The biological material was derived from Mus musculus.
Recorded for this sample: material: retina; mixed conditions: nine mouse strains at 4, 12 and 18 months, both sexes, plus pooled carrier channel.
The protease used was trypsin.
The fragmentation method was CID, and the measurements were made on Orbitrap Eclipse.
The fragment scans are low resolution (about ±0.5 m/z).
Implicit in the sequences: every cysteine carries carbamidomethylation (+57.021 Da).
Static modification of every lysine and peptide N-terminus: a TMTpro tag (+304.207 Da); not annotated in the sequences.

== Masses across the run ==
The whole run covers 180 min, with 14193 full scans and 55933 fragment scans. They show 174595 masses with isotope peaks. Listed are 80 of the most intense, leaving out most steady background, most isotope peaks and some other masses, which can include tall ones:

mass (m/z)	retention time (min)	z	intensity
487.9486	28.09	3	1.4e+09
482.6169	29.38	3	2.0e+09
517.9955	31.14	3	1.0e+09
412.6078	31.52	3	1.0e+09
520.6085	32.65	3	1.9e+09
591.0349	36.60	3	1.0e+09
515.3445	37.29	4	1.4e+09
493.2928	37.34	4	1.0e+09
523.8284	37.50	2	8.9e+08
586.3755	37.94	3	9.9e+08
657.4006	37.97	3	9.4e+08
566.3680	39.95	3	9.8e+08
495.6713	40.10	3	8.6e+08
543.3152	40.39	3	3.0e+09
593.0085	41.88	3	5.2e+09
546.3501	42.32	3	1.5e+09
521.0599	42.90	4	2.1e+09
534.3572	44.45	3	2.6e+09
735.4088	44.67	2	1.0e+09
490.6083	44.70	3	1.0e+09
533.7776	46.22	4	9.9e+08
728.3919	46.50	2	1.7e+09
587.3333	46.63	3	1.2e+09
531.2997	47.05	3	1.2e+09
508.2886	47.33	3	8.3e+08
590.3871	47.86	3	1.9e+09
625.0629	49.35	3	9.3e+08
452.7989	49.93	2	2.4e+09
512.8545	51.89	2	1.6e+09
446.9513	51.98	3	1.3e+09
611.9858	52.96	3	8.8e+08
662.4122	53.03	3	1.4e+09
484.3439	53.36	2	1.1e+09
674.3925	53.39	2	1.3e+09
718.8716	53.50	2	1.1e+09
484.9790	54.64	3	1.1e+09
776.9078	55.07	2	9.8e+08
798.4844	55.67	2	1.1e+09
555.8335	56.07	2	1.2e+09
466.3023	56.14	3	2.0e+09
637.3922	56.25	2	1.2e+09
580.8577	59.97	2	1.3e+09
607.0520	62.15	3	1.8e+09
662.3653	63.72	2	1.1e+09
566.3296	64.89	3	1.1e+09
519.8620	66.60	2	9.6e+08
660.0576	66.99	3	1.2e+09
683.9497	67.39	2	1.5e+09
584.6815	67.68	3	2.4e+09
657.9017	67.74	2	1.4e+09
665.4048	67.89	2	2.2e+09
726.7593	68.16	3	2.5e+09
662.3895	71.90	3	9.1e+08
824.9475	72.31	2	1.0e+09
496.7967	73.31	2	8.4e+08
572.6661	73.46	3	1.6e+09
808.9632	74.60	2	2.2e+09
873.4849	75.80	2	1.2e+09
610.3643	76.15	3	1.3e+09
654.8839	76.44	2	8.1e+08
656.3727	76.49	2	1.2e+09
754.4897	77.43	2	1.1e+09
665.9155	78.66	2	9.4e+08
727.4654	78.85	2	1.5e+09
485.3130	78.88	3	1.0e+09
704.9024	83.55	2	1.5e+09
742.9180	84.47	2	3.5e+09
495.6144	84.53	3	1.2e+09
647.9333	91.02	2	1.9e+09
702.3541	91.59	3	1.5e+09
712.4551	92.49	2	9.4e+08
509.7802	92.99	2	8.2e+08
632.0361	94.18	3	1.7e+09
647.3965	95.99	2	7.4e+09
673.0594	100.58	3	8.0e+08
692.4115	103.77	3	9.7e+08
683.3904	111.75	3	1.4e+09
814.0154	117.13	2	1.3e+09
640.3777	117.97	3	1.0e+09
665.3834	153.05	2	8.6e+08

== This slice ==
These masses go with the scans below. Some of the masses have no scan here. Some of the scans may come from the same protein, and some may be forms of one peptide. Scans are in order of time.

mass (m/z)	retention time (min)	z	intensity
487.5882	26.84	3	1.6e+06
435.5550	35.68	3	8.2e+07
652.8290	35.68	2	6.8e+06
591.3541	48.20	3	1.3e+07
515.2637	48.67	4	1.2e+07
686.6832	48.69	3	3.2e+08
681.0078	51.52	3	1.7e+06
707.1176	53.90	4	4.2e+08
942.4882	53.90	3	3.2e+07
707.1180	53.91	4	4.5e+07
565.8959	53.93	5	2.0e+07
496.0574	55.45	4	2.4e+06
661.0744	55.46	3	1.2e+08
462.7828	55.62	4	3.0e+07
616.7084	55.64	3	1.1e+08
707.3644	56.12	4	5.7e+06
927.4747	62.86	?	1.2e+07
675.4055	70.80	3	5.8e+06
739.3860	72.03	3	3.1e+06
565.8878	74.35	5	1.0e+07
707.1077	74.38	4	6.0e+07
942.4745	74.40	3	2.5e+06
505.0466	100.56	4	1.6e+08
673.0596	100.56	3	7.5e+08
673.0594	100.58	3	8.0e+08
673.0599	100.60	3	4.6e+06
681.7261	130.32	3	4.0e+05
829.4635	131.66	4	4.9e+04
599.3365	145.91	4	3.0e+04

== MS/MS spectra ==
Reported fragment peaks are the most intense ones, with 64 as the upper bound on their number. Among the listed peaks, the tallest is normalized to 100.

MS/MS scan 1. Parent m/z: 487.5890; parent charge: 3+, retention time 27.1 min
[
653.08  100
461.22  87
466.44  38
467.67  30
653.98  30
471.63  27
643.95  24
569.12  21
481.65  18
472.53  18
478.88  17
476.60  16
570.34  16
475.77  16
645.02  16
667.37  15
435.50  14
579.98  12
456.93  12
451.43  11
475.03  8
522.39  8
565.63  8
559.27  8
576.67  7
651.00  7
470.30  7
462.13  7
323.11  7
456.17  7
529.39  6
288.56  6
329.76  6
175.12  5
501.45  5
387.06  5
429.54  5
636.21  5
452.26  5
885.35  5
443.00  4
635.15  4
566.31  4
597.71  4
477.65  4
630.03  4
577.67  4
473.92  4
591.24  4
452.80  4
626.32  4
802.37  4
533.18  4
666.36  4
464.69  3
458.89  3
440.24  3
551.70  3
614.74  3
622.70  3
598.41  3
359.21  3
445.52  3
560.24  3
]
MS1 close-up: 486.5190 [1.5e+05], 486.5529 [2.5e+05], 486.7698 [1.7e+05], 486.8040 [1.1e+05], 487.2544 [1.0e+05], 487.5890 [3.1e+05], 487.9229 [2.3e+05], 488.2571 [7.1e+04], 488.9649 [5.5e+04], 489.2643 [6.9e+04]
Ions assigned: y1 +R 175.12, y3 +HQ 440.24, y4 +W 626.32, y6 +MQ 885.35, b1 +R 461.22, b6(2+) 579.98, b7(2+) +Q 643.95, b2-17 559.27, precursor-18(3+) 481.65, b1 13C 462.13, b2-17 13C 560.24
Putative peptide: RDMQWHQR (probable)
Source protein: Beta-crystallin B2 (Crybb2, P62696)

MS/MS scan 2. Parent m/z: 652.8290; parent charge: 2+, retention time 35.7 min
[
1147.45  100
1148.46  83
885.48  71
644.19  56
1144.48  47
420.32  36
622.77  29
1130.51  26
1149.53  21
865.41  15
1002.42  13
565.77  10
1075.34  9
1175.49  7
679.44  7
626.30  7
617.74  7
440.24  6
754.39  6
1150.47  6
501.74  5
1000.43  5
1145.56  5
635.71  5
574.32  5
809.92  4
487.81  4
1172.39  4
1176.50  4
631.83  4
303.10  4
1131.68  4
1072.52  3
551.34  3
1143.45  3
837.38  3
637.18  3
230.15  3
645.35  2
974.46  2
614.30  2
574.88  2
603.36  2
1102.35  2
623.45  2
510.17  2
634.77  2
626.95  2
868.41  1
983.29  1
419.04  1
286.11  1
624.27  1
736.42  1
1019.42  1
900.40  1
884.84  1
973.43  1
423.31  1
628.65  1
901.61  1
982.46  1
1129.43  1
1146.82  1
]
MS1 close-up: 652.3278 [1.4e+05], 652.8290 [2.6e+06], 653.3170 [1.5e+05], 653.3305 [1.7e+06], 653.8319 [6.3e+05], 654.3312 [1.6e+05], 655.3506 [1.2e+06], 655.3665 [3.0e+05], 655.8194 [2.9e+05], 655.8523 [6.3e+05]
Relative to scan 1, the neutral mass is about 156.10 Da lighter. The peaks in common include scan 1's y3, y4 and y6. Shifted by that mass, divided by the ion's charge: that scan's b7(2+) to 565.77 (b6(2+) here).
Ions assigned: y2 +QR 303.10, y3 +H 440.24, y4 +W 626.30, y5 +Q 754.39, y6 +M 885.48, b1 +D 420.32, b2 +M 551.34, b3 +Q 679.44, b4 +W 865.41, b5 +H 1002.42, b6 +Q 1130.51, b6(2+) 565.77, a4 837.38, a5 974.46, precursor-18(2+) 644.19, b6 13C 1131.68
Putative peptide: DMQWHQR (confident)
Source protein: Beta-crystallin B2 (Crybb2, P62696)

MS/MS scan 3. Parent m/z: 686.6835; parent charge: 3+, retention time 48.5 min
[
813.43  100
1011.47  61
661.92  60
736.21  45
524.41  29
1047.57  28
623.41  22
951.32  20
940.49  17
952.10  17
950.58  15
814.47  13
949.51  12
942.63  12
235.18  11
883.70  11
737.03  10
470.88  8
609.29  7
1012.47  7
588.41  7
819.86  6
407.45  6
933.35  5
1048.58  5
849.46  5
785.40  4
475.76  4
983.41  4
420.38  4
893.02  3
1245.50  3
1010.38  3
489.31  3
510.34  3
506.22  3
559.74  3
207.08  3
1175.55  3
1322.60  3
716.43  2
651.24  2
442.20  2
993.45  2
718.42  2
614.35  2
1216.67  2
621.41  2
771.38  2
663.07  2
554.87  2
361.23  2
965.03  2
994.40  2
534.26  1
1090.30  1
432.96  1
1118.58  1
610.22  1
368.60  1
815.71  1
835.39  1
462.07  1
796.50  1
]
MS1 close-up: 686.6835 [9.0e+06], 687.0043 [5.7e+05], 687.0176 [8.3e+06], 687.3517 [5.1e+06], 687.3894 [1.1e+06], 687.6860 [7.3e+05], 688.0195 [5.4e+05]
Ions assigned: y3 +SVR 361.23, y4 +Q 489.31, y6 +QV 716.43, y7 +P 813.43, y7(2+) 407.45, y8 +H 950.58, y8(2+) 475.76, y9 +P 1047.57, y9(2+) 524.41, y10(2+) +A 559.74, y11 +G 1175.55, y12 +F 1322.60, y12(2+) 661.92, y15(2+) +NSD 819.86, b1 +D 420.38, b6 940.49, b6(2+) 470.88, b7 +A 1011.47, b9 +PH 1245.50, b9(2+) 623.41, b11(2+) +PQ 736.21, b12(2+) +V 785.40, b13(2+) +Q 849.46, b14(2+) +S 893.02, b15(2+) +V 942.63, b4-18 718.42, b7-18 993.45, y7 13C 814.47, b7-18 13C 994.40, b7 13C 1012.47, y9 13C 1048.58
Putative peptide: DNSDFGAPHPQVQSVR (confident)
Source protein: Beta-crystallin B2 (Crybb2, P62696)

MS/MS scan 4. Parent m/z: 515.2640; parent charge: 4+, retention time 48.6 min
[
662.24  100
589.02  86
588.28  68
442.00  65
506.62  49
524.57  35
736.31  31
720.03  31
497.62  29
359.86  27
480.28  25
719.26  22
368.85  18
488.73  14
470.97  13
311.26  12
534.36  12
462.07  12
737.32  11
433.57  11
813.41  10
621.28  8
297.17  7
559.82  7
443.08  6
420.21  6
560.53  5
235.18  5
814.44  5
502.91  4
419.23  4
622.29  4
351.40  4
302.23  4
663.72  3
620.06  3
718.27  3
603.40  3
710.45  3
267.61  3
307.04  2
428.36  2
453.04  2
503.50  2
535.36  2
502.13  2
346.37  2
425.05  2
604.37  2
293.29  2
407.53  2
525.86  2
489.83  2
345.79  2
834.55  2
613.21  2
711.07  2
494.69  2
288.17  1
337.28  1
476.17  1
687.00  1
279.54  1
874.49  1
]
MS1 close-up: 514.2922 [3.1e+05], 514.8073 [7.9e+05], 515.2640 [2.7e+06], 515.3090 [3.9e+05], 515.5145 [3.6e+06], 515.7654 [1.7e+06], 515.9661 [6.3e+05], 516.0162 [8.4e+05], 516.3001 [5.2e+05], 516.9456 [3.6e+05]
The same neutral mass as scan 3, at another charge and at about the same time. Recurring here: scan 3's b1, b6(2+), y7, y9(2+), y10(2+) and y12(2+).
Ions assigned: y5 588.28, y7 +PQ 813.41, y9(2+) +PH 524.57, y10(2+) +A 559.82, y12(2+) +FG 662.24, b1 +D 420.21, b2 +N 534.36, b3 +S 621.28, b3(2+) 311.26, b4 +D 736.31, b4(2+) 368.85, b6(2+) +FG 470.97, b4-18 718.27, b4-17 or y13(2+) 719.26, b2 13C 535.36, b3 13C 622.29, b4 13C 737.32, y7 13C 814.44
Putative peptide: DNSDFGAPHPQVQSVR (confident)
Source protein: Beta-crystallin B2 (Crybb2, P62696)

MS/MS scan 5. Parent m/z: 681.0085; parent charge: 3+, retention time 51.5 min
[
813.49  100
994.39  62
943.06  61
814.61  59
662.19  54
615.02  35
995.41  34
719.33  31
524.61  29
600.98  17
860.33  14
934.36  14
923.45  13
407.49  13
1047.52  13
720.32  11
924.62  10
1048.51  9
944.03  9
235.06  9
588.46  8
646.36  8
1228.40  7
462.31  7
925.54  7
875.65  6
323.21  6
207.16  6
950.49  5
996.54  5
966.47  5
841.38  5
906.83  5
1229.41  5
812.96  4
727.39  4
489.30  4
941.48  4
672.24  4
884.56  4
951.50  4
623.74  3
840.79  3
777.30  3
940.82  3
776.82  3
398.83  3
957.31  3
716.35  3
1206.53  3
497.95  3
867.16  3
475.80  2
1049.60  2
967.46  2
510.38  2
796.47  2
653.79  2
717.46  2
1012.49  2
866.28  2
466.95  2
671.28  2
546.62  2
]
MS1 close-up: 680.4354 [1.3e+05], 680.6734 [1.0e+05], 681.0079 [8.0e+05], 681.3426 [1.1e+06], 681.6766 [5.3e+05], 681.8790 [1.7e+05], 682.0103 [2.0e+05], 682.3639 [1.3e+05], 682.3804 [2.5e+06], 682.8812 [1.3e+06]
Against scan 4, the neutral mass is about 17.02 Da lighter. Shared peaks include scan 4's y7, y9(2+) and y12(2+).
Ions assigned: y6 716.35, y7 +P 813.49, y7(2+) 407.49, y8 +H 950.49, y8(2+) 475.80, y9 +P 1047.52, y9(2+) 524.61, y12(2+) +FGA 662.19, b5 866.28, b6 +G 923.45, b7 +A 994.39, b9 +PH 1228.40, b9(2+) 615.02, b11(2+) +PQ 727.39, b12(2+) +V 776.82, b14(2+) +QS 884.56, b15(2+) +V 934.36, y7-17 796.47, a7 966.47, y5 or y11(2+) 588.46, b4 or y13(2+) 719.33, y7 13C 814.61, y8 13C 951.50, b7 13C 995.41, y9 13C 1048.51, b9 13C 1229.41
Putative peptide: DN(-nh3)SDFGAPHPQVQSVR (likely)
Source protein: Beta-crystallin B2 (Crybb2, P62696), if the peptide is right

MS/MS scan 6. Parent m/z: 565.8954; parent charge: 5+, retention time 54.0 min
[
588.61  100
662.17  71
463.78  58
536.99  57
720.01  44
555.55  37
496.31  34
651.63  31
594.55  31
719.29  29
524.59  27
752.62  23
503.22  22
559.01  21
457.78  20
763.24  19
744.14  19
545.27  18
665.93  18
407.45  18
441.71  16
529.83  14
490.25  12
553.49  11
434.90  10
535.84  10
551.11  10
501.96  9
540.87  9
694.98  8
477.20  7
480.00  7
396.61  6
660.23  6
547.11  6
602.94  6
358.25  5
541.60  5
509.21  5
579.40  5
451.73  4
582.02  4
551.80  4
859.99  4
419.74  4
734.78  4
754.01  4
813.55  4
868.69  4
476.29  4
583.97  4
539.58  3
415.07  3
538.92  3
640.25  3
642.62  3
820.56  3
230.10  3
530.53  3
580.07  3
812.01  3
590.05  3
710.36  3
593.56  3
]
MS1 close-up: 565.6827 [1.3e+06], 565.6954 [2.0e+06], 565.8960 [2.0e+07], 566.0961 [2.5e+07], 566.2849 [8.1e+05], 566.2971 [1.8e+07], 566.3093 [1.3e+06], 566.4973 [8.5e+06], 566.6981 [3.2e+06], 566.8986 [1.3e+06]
Relative to scan 3, this peptide measures about 767.41 Da heavier. Shared peaks include scan 3's y7, y7(2+), y9(2+) and y12(2+).
Ions assigned: y7 813.55, y7(2+) 407.45, y9(2+) +PH 524.59, y11(2+) +GA 588.61, y12(2+) +F 662.17, y12(3+) 441.71, y13(2+) +D 719.29, y14(2+) +S 763.24, b2 +GD 477.20, b3 +Y 640.25, b4(2+) +K 536.99, b5(2+) +D 594.55, b6(2+) +N 651.63, b8(2+) +SD 752.62
Putative peptide: GDYKDNSDFGAPHPQVQSVR (confident)
Source protein: Beta-crystallin B2 (Crybb2, P62696)

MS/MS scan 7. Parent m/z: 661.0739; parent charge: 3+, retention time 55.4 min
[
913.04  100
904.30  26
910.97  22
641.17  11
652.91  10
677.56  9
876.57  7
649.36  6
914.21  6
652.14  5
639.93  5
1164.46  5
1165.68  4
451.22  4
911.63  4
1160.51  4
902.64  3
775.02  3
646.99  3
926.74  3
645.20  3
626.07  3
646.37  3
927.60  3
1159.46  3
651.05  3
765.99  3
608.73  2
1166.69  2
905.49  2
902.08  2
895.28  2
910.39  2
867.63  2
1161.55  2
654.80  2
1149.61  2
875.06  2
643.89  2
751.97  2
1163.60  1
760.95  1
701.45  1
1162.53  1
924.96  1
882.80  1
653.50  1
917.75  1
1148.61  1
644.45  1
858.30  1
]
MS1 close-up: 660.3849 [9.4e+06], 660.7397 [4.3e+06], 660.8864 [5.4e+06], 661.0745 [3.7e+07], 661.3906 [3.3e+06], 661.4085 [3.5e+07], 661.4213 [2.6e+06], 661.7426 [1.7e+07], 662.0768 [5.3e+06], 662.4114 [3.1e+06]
Ions assigned: y1 +K 451.22, y9(2+) 652.91, b3 +RTD 677.56, b8 1164.46, b11(2+) +RPI 765.99, a3 649.36
Putative peptide: RTDSLSSLRPIK (probable)
Source protein: Beta-crystallin B2 (Crybb2, P62696)

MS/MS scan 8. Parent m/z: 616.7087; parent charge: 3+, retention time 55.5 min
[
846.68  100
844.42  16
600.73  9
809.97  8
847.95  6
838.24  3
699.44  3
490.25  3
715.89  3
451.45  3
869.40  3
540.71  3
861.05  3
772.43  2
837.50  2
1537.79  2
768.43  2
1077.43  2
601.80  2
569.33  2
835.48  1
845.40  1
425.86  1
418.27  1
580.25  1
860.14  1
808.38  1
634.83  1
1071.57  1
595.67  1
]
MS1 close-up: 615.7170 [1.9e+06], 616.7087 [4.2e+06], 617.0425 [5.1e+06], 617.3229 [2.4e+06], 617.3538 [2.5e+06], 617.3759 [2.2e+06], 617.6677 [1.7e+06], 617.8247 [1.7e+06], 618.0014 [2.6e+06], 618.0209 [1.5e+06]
Ions assigned: y1 +K 451.45, y4 +GME 768.43, y5 +T 869.40, y7(2+) +KE 715.89, b1 +L 418.27, b3(2+) +KE 490.25, b4(2+) +T 540.71, b7(2+) +GME 699.44
Putative peptide: LKETGMEK (probable)
Source protein: Beta-crystallin B2 (Crybb2, P62696)

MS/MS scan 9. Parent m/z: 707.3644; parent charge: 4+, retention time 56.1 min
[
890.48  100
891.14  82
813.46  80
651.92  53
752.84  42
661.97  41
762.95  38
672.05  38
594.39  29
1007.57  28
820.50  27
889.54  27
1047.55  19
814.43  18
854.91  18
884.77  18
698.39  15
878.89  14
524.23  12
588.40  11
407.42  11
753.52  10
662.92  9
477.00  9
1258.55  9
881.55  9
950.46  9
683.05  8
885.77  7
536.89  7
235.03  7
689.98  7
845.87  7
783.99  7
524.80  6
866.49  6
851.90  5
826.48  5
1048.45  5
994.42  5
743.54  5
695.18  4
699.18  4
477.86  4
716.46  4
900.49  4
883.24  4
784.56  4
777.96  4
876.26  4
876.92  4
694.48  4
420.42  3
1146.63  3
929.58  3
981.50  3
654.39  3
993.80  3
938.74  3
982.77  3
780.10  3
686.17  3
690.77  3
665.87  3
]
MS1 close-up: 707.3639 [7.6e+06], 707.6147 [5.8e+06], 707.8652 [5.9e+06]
Against scan 6, this peptide measures about 0.99 Da heavier. Shared peaks include scan 6's b5(2+), b6(2+), b8(2+), y7, y7(2+), y9(2+), y12(2+) and y14(2+).
Ions assigned: y6 716.46, y7 +P 813.46, y7(2+) 407.42, y8 +H 950.46, y9 +P 1047.55, y9(2+) 524.23, y12(2+) +FGA 661.97, y14(2+) +SD 762.95, y15(2+) +N(deam) 820.50, b4(2+) 536.89, b5(2+) +D 594.39, b6(2+) +N(deam) 651.92, b8(2+) +SD 752.84, b9(2+) +F 826.48, b10(2+) +G 854.91, b11(2+) +A 890.48, b13(2+) +PH 1007.57, b13(3+) 672.05, b19(3+) 884.77, y6-18 698.39, b11-18(2+) 881.55, y5 or y11(2+) 588.40, y7 13C 814.43, y9 13C 1048.45
Putative peptide: GDYKDN(deam)SDFGAPHPQVQSVR (confident)
Source protein: Beta-crystallin B2 (Crybb2, P62696)

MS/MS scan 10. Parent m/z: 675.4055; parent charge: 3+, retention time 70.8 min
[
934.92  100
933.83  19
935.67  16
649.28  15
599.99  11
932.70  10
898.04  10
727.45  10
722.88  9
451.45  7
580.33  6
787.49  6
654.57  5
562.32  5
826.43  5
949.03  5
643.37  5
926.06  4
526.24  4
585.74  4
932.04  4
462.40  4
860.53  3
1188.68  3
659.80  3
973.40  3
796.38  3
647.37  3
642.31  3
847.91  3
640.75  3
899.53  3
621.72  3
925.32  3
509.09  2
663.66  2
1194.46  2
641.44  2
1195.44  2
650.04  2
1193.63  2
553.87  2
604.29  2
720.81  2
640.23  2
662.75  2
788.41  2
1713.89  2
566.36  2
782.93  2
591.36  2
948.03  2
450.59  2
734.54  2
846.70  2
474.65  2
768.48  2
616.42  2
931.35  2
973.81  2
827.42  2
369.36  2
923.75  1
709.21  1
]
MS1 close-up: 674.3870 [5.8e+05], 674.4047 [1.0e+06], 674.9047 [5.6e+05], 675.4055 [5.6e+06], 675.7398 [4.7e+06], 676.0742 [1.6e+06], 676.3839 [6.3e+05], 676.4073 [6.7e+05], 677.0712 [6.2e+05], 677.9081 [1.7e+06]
Ions assigned: y1 +K 451.45, y2 +E 580.33, y3 +F 727.45, y4 +V 826.43, y5 +F 973.40, b3(2+) +KGE 462.40, b4(2+) +Q 526.24, b5(2+) +F 599.99, b6(2+) +V 649.28, b7(2+) +F 722.88, b8(2+) +E 787.49, y2-18 562.32, y4 13C 827.42
Putative peptide: KGEQFVFEK (confident)
Source protein: Beta-crystallin B2 (Crybb2, P62696)

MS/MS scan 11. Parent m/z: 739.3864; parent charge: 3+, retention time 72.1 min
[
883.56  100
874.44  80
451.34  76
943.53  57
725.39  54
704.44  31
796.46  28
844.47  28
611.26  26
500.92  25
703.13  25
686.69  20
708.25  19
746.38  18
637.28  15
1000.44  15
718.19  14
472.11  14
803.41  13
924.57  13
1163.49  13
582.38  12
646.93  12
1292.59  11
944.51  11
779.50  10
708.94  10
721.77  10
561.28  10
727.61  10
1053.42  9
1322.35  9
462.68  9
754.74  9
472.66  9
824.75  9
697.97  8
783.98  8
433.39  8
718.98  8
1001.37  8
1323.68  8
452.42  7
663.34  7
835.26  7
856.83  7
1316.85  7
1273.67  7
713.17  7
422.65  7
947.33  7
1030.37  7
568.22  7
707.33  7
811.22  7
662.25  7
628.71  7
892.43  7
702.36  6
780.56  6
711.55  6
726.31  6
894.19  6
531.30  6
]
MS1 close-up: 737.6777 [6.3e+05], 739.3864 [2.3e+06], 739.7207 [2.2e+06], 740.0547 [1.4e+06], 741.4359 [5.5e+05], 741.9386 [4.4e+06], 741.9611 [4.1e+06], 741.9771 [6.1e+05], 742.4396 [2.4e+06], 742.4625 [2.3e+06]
Ions assigned: y1 +K 451.34, y2 +C 611.26, y3 +N 725.39, y4 +A 796.46, y5 +Q 924.57, y5(2+) 462.68, y6 +E 1053.42, y8 +GY 1273.67, y8(2+) 637.28, y9(2+) +V 686.69, y12(2+) +GPW 856.83, y13(2+) +A 892.43, b3 +QAG 561.28, b5 +PW 844.47, b6 +V 943.53, b7 +G 1000.44, b7(2+) 500.92, b8 +Y 1163.49, b8(2+) 582.38, b9 +E 1292.59, b9(2+) 646.93, b11(2+) +QA 746.38, b12(2+) +N 803.41, b13(2+) +C 883.56, y3-18 707.33, b13-18(2+) 874.44, y1 13C 452.42, y3 13C 726.31, b6 13C 944.51, b7 13C 1001.37
Putative peptide: QAGPWVGYEQANCK (confident)
Source protein: Beta-crystallin B2 (Crybb2, P62696)

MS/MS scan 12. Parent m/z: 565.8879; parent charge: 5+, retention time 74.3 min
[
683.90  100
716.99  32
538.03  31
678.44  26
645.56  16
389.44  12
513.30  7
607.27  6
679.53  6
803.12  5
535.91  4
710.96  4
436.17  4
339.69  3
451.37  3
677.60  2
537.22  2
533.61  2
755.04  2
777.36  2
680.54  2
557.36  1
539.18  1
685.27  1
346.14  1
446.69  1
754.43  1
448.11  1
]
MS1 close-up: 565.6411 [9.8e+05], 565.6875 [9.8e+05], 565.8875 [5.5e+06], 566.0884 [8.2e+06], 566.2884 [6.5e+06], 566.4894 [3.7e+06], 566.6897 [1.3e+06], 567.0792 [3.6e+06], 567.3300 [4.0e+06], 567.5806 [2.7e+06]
Ions assigned: y1 +K 451.37, y11(2+) 803.12, y11(3+) 535.91, y13(3+) +DV 607.27, y14(3+) +D 645.56, y15(3+) +D 683.90, y16(3+) +V 716.99, b1 +M 436.17, b3 +EI 678.44, b4(2+) +V 389.44, a2 537.22, b3 13C 679.53
Putative peptide: MEIVDDDVPSFHAHGYQEK (confident)
Source protein: Beta-crystallin B2 (Crybb2, P62696)

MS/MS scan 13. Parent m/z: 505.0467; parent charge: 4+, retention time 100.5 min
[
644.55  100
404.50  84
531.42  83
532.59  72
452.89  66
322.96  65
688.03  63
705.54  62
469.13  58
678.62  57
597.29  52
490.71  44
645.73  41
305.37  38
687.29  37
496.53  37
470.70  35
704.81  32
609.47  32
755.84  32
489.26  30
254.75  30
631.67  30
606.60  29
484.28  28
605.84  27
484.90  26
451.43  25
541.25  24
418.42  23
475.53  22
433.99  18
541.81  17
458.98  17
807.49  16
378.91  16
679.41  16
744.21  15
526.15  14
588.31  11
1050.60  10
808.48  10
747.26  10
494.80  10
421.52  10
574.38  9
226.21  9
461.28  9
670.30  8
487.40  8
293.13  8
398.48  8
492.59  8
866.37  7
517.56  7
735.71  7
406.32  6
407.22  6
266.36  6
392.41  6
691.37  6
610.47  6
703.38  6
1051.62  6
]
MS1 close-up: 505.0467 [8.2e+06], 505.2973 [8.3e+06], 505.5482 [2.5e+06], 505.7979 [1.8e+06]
Ions assigned: y1 +K 451.43, y1(2+) 226.21, y2(2+) +G 254.75, y3 +T 609.47, y3(2+) 305.37, y4(2+) +F 378.91, y6(2+) +PN 484.28, y7(2+) +N 541.25, y8(2+) +E 605.84, y9(2+) +Y 687.29, y10(2+) +L 744.21, b1 +I 418.42, b2 +I 531.42, b2(2+) 266.36, b3 +L 644.55, b4 +Y 807.49, b6 +EN 1050.60, b6(2+) 526.15, b7(2+) +P 574.38, b8(2+) +N 631.67, b9(2+) +F 704.81, b10(2+) +T 755.84, y6-18(2+) 475.53, y3 13C 610.47, b3 13C 645.73, b4 13C 808.48, b6 13C 1051.62
Putative peptide: IILYENPNFTGK (confident)
Source protein: Beta-crystallin B2 (Crybb2, P62696)

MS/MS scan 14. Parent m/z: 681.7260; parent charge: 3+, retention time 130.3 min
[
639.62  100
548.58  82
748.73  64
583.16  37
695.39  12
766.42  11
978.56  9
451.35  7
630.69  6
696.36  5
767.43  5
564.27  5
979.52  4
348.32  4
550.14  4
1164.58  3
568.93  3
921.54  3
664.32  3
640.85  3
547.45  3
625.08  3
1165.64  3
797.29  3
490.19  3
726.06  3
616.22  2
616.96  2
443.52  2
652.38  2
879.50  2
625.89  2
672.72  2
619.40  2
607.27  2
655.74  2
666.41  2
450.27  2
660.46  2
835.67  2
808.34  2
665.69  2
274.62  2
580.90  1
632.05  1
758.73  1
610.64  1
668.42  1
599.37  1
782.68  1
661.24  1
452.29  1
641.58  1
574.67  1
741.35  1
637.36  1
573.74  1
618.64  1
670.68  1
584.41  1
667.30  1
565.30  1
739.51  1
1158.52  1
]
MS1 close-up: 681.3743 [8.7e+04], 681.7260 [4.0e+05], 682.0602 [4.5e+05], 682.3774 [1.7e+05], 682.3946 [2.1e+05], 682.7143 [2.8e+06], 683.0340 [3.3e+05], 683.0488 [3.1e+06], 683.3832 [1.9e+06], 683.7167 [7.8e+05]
Ions assigned: y1 +K 451.35, y2 +P 548.58, y3 +F 695.39, y3(2+) 348.32, y4 +A 766.42, y5 +I 879.50, b6 921.54, b7 +G 978.56, b8 +W 1164.58, b8(2+) 583.16, b9(2+) +I 639.62, b11(2+) +AF 748.73, y1 13C 452.29, y3 13C 696.36, y4 13C 767.43, b7 13C 979.52, b8 13C 1165.64
Putative peptide: TVMGDLGWIAFPK (confident)
Source protein: receptor protein-tyrosine kinase (Epha5, E9PUP9)

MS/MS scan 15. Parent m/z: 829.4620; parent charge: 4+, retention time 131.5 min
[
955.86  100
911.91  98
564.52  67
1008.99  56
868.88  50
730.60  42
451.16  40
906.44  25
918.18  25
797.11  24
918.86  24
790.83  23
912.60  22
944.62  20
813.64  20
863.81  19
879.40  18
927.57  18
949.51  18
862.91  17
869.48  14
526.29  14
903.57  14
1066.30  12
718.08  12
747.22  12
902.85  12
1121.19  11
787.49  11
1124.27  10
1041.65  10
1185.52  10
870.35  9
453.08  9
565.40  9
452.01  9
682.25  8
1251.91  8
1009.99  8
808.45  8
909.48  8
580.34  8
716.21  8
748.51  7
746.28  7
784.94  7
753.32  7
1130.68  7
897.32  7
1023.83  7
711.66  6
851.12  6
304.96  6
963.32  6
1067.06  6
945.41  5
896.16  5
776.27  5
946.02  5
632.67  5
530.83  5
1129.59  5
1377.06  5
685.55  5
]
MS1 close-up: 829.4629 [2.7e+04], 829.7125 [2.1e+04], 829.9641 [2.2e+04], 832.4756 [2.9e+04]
Ions assigned: y1 +K 451.16, y2 +L 564.52, y3 +F 711.66, y5 +DT 927.57, b10(2+) 879.40, b11(2+) +M 944.62, b12(2+) +E 1008.99, b13(2+) +N 1066.30, y5-18 909.48, b3-18 903.57, y1 13C 452.01, y2 13C 565.40
Putative peptide: SKPVMIVTEYMENGSLDTFLK (confident)
Source protein: receptor protein-tyrosine kinase (Epha5, E9PUP9)

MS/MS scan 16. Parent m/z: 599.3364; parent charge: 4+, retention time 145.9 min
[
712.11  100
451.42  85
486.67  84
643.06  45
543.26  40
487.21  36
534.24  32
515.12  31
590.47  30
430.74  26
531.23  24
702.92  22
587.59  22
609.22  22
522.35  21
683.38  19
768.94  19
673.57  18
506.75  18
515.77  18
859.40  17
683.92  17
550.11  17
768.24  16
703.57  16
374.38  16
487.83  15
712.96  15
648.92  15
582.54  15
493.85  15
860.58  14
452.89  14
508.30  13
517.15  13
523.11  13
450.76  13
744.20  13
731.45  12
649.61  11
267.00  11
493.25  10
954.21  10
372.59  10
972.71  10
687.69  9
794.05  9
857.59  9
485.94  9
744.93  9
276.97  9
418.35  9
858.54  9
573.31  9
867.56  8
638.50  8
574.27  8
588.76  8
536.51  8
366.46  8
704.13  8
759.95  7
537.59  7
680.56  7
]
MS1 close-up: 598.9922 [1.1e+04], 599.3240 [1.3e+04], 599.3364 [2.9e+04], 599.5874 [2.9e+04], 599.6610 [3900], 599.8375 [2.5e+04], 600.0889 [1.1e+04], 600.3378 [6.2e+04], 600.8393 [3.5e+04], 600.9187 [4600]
Ions assigned: y1 +K 451.42, y2 +A 522.35, y3 +S 609.22, y4 +A 680.56, y9(2+) 683.38, y10(2+) +G 712.11, y11(2+) +L 768.24, b1 +L 418.35, b2 +L 531.23, b4 +AE 731.45, b5 +Q 859.40, b6(2+) +L 486.67, b15(2+) or b6 972.71
Putative peptide: LLAEQLGFDFFEASAK (confident)
Source protein: Ras-related protein Rab-3B (Rab3b, Q9CZT8)

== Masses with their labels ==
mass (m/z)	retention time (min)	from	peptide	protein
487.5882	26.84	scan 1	RDMQWHQR	Crybb2
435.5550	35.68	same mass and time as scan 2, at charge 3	DMQWHQR	Crybb2
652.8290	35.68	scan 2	DMQWHQR	Crybb2
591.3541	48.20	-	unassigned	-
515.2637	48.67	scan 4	DNSDFGAPHPQVQSVR	Crybb2
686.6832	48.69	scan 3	DNSDFGAPHPQVQSVR	Crybb2
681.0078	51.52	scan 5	DN(-nh3)SDFGAPHPQVQSVR (uncertain)	Crybb2, if the peptide is right
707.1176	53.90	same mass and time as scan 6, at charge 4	GDYKDNSDFGAPHPQVQSVR	Crybb2
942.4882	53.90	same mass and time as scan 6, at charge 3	GDYKDNSDFGAPHPQVQSVR	Crybb2
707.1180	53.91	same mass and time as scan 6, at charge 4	GDYKDNSDFGAPHPQVQSVR	Crybb2
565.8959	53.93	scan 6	GDYKDNSDFGAPHPQVQSVR	Crybb2
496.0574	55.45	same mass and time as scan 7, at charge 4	RTDSLSSLRPIK	Crybb2
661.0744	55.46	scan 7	RTDSLSSLRPIK	Crybb2
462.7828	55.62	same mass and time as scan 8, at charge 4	LKETGMEK	Crybb2
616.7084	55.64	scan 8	LKETGMEK	Crybb2
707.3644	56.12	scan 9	GDYKDN(deam)SDFGAPHPQVQSVR	Crybb2
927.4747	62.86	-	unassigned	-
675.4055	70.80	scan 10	KGEQFVFEK	Crybb2
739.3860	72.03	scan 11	QAGPWVGYEQANCK	Crybb2
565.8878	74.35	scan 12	MEIVDDDVPSFHAHGYQEK	Crybb2
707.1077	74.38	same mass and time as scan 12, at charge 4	MEIVDDDVPSFHAHGYQEK	Crybb2
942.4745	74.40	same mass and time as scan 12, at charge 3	MEIVDDDVPSFHAHGYQEK	Crybb2
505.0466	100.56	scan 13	IILYENPNFTGK	Crybb2
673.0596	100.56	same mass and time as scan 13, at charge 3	IILYENPNFTGK	Crybb2
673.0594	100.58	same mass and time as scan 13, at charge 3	IILYENPNFTGK	Crybb2
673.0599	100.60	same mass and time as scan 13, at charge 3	IILYENPNFTGK	Crybb2
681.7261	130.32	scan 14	TVMGDLGWIAFPK	Epha5
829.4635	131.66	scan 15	SKPVMIVTEYMENGSLDTFLK	Epha5
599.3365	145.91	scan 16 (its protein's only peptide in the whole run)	LLAEQLGFDFFEASAK	Rab3b (rests on one peptide)

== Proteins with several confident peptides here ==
- Scans 1, 2, 3, 4, 6, 7, 8, 9, 10, 11, 12 and 13: 10 peptides of Beta-crystallin B2 (Crybb2, P62696). These scans cover residues 41-48, 55-76, 90-101, 109-120, 122-140, 169-188 and 191-198 of its 205 residues. Scan 5 may belong here too.
- Scans 14 and 15: 2 peptides of receptor protein-tyrosine kinase (Epha5, E9PUP9). These scans cover residues 70-82 and 726-746 of its 1017 residues.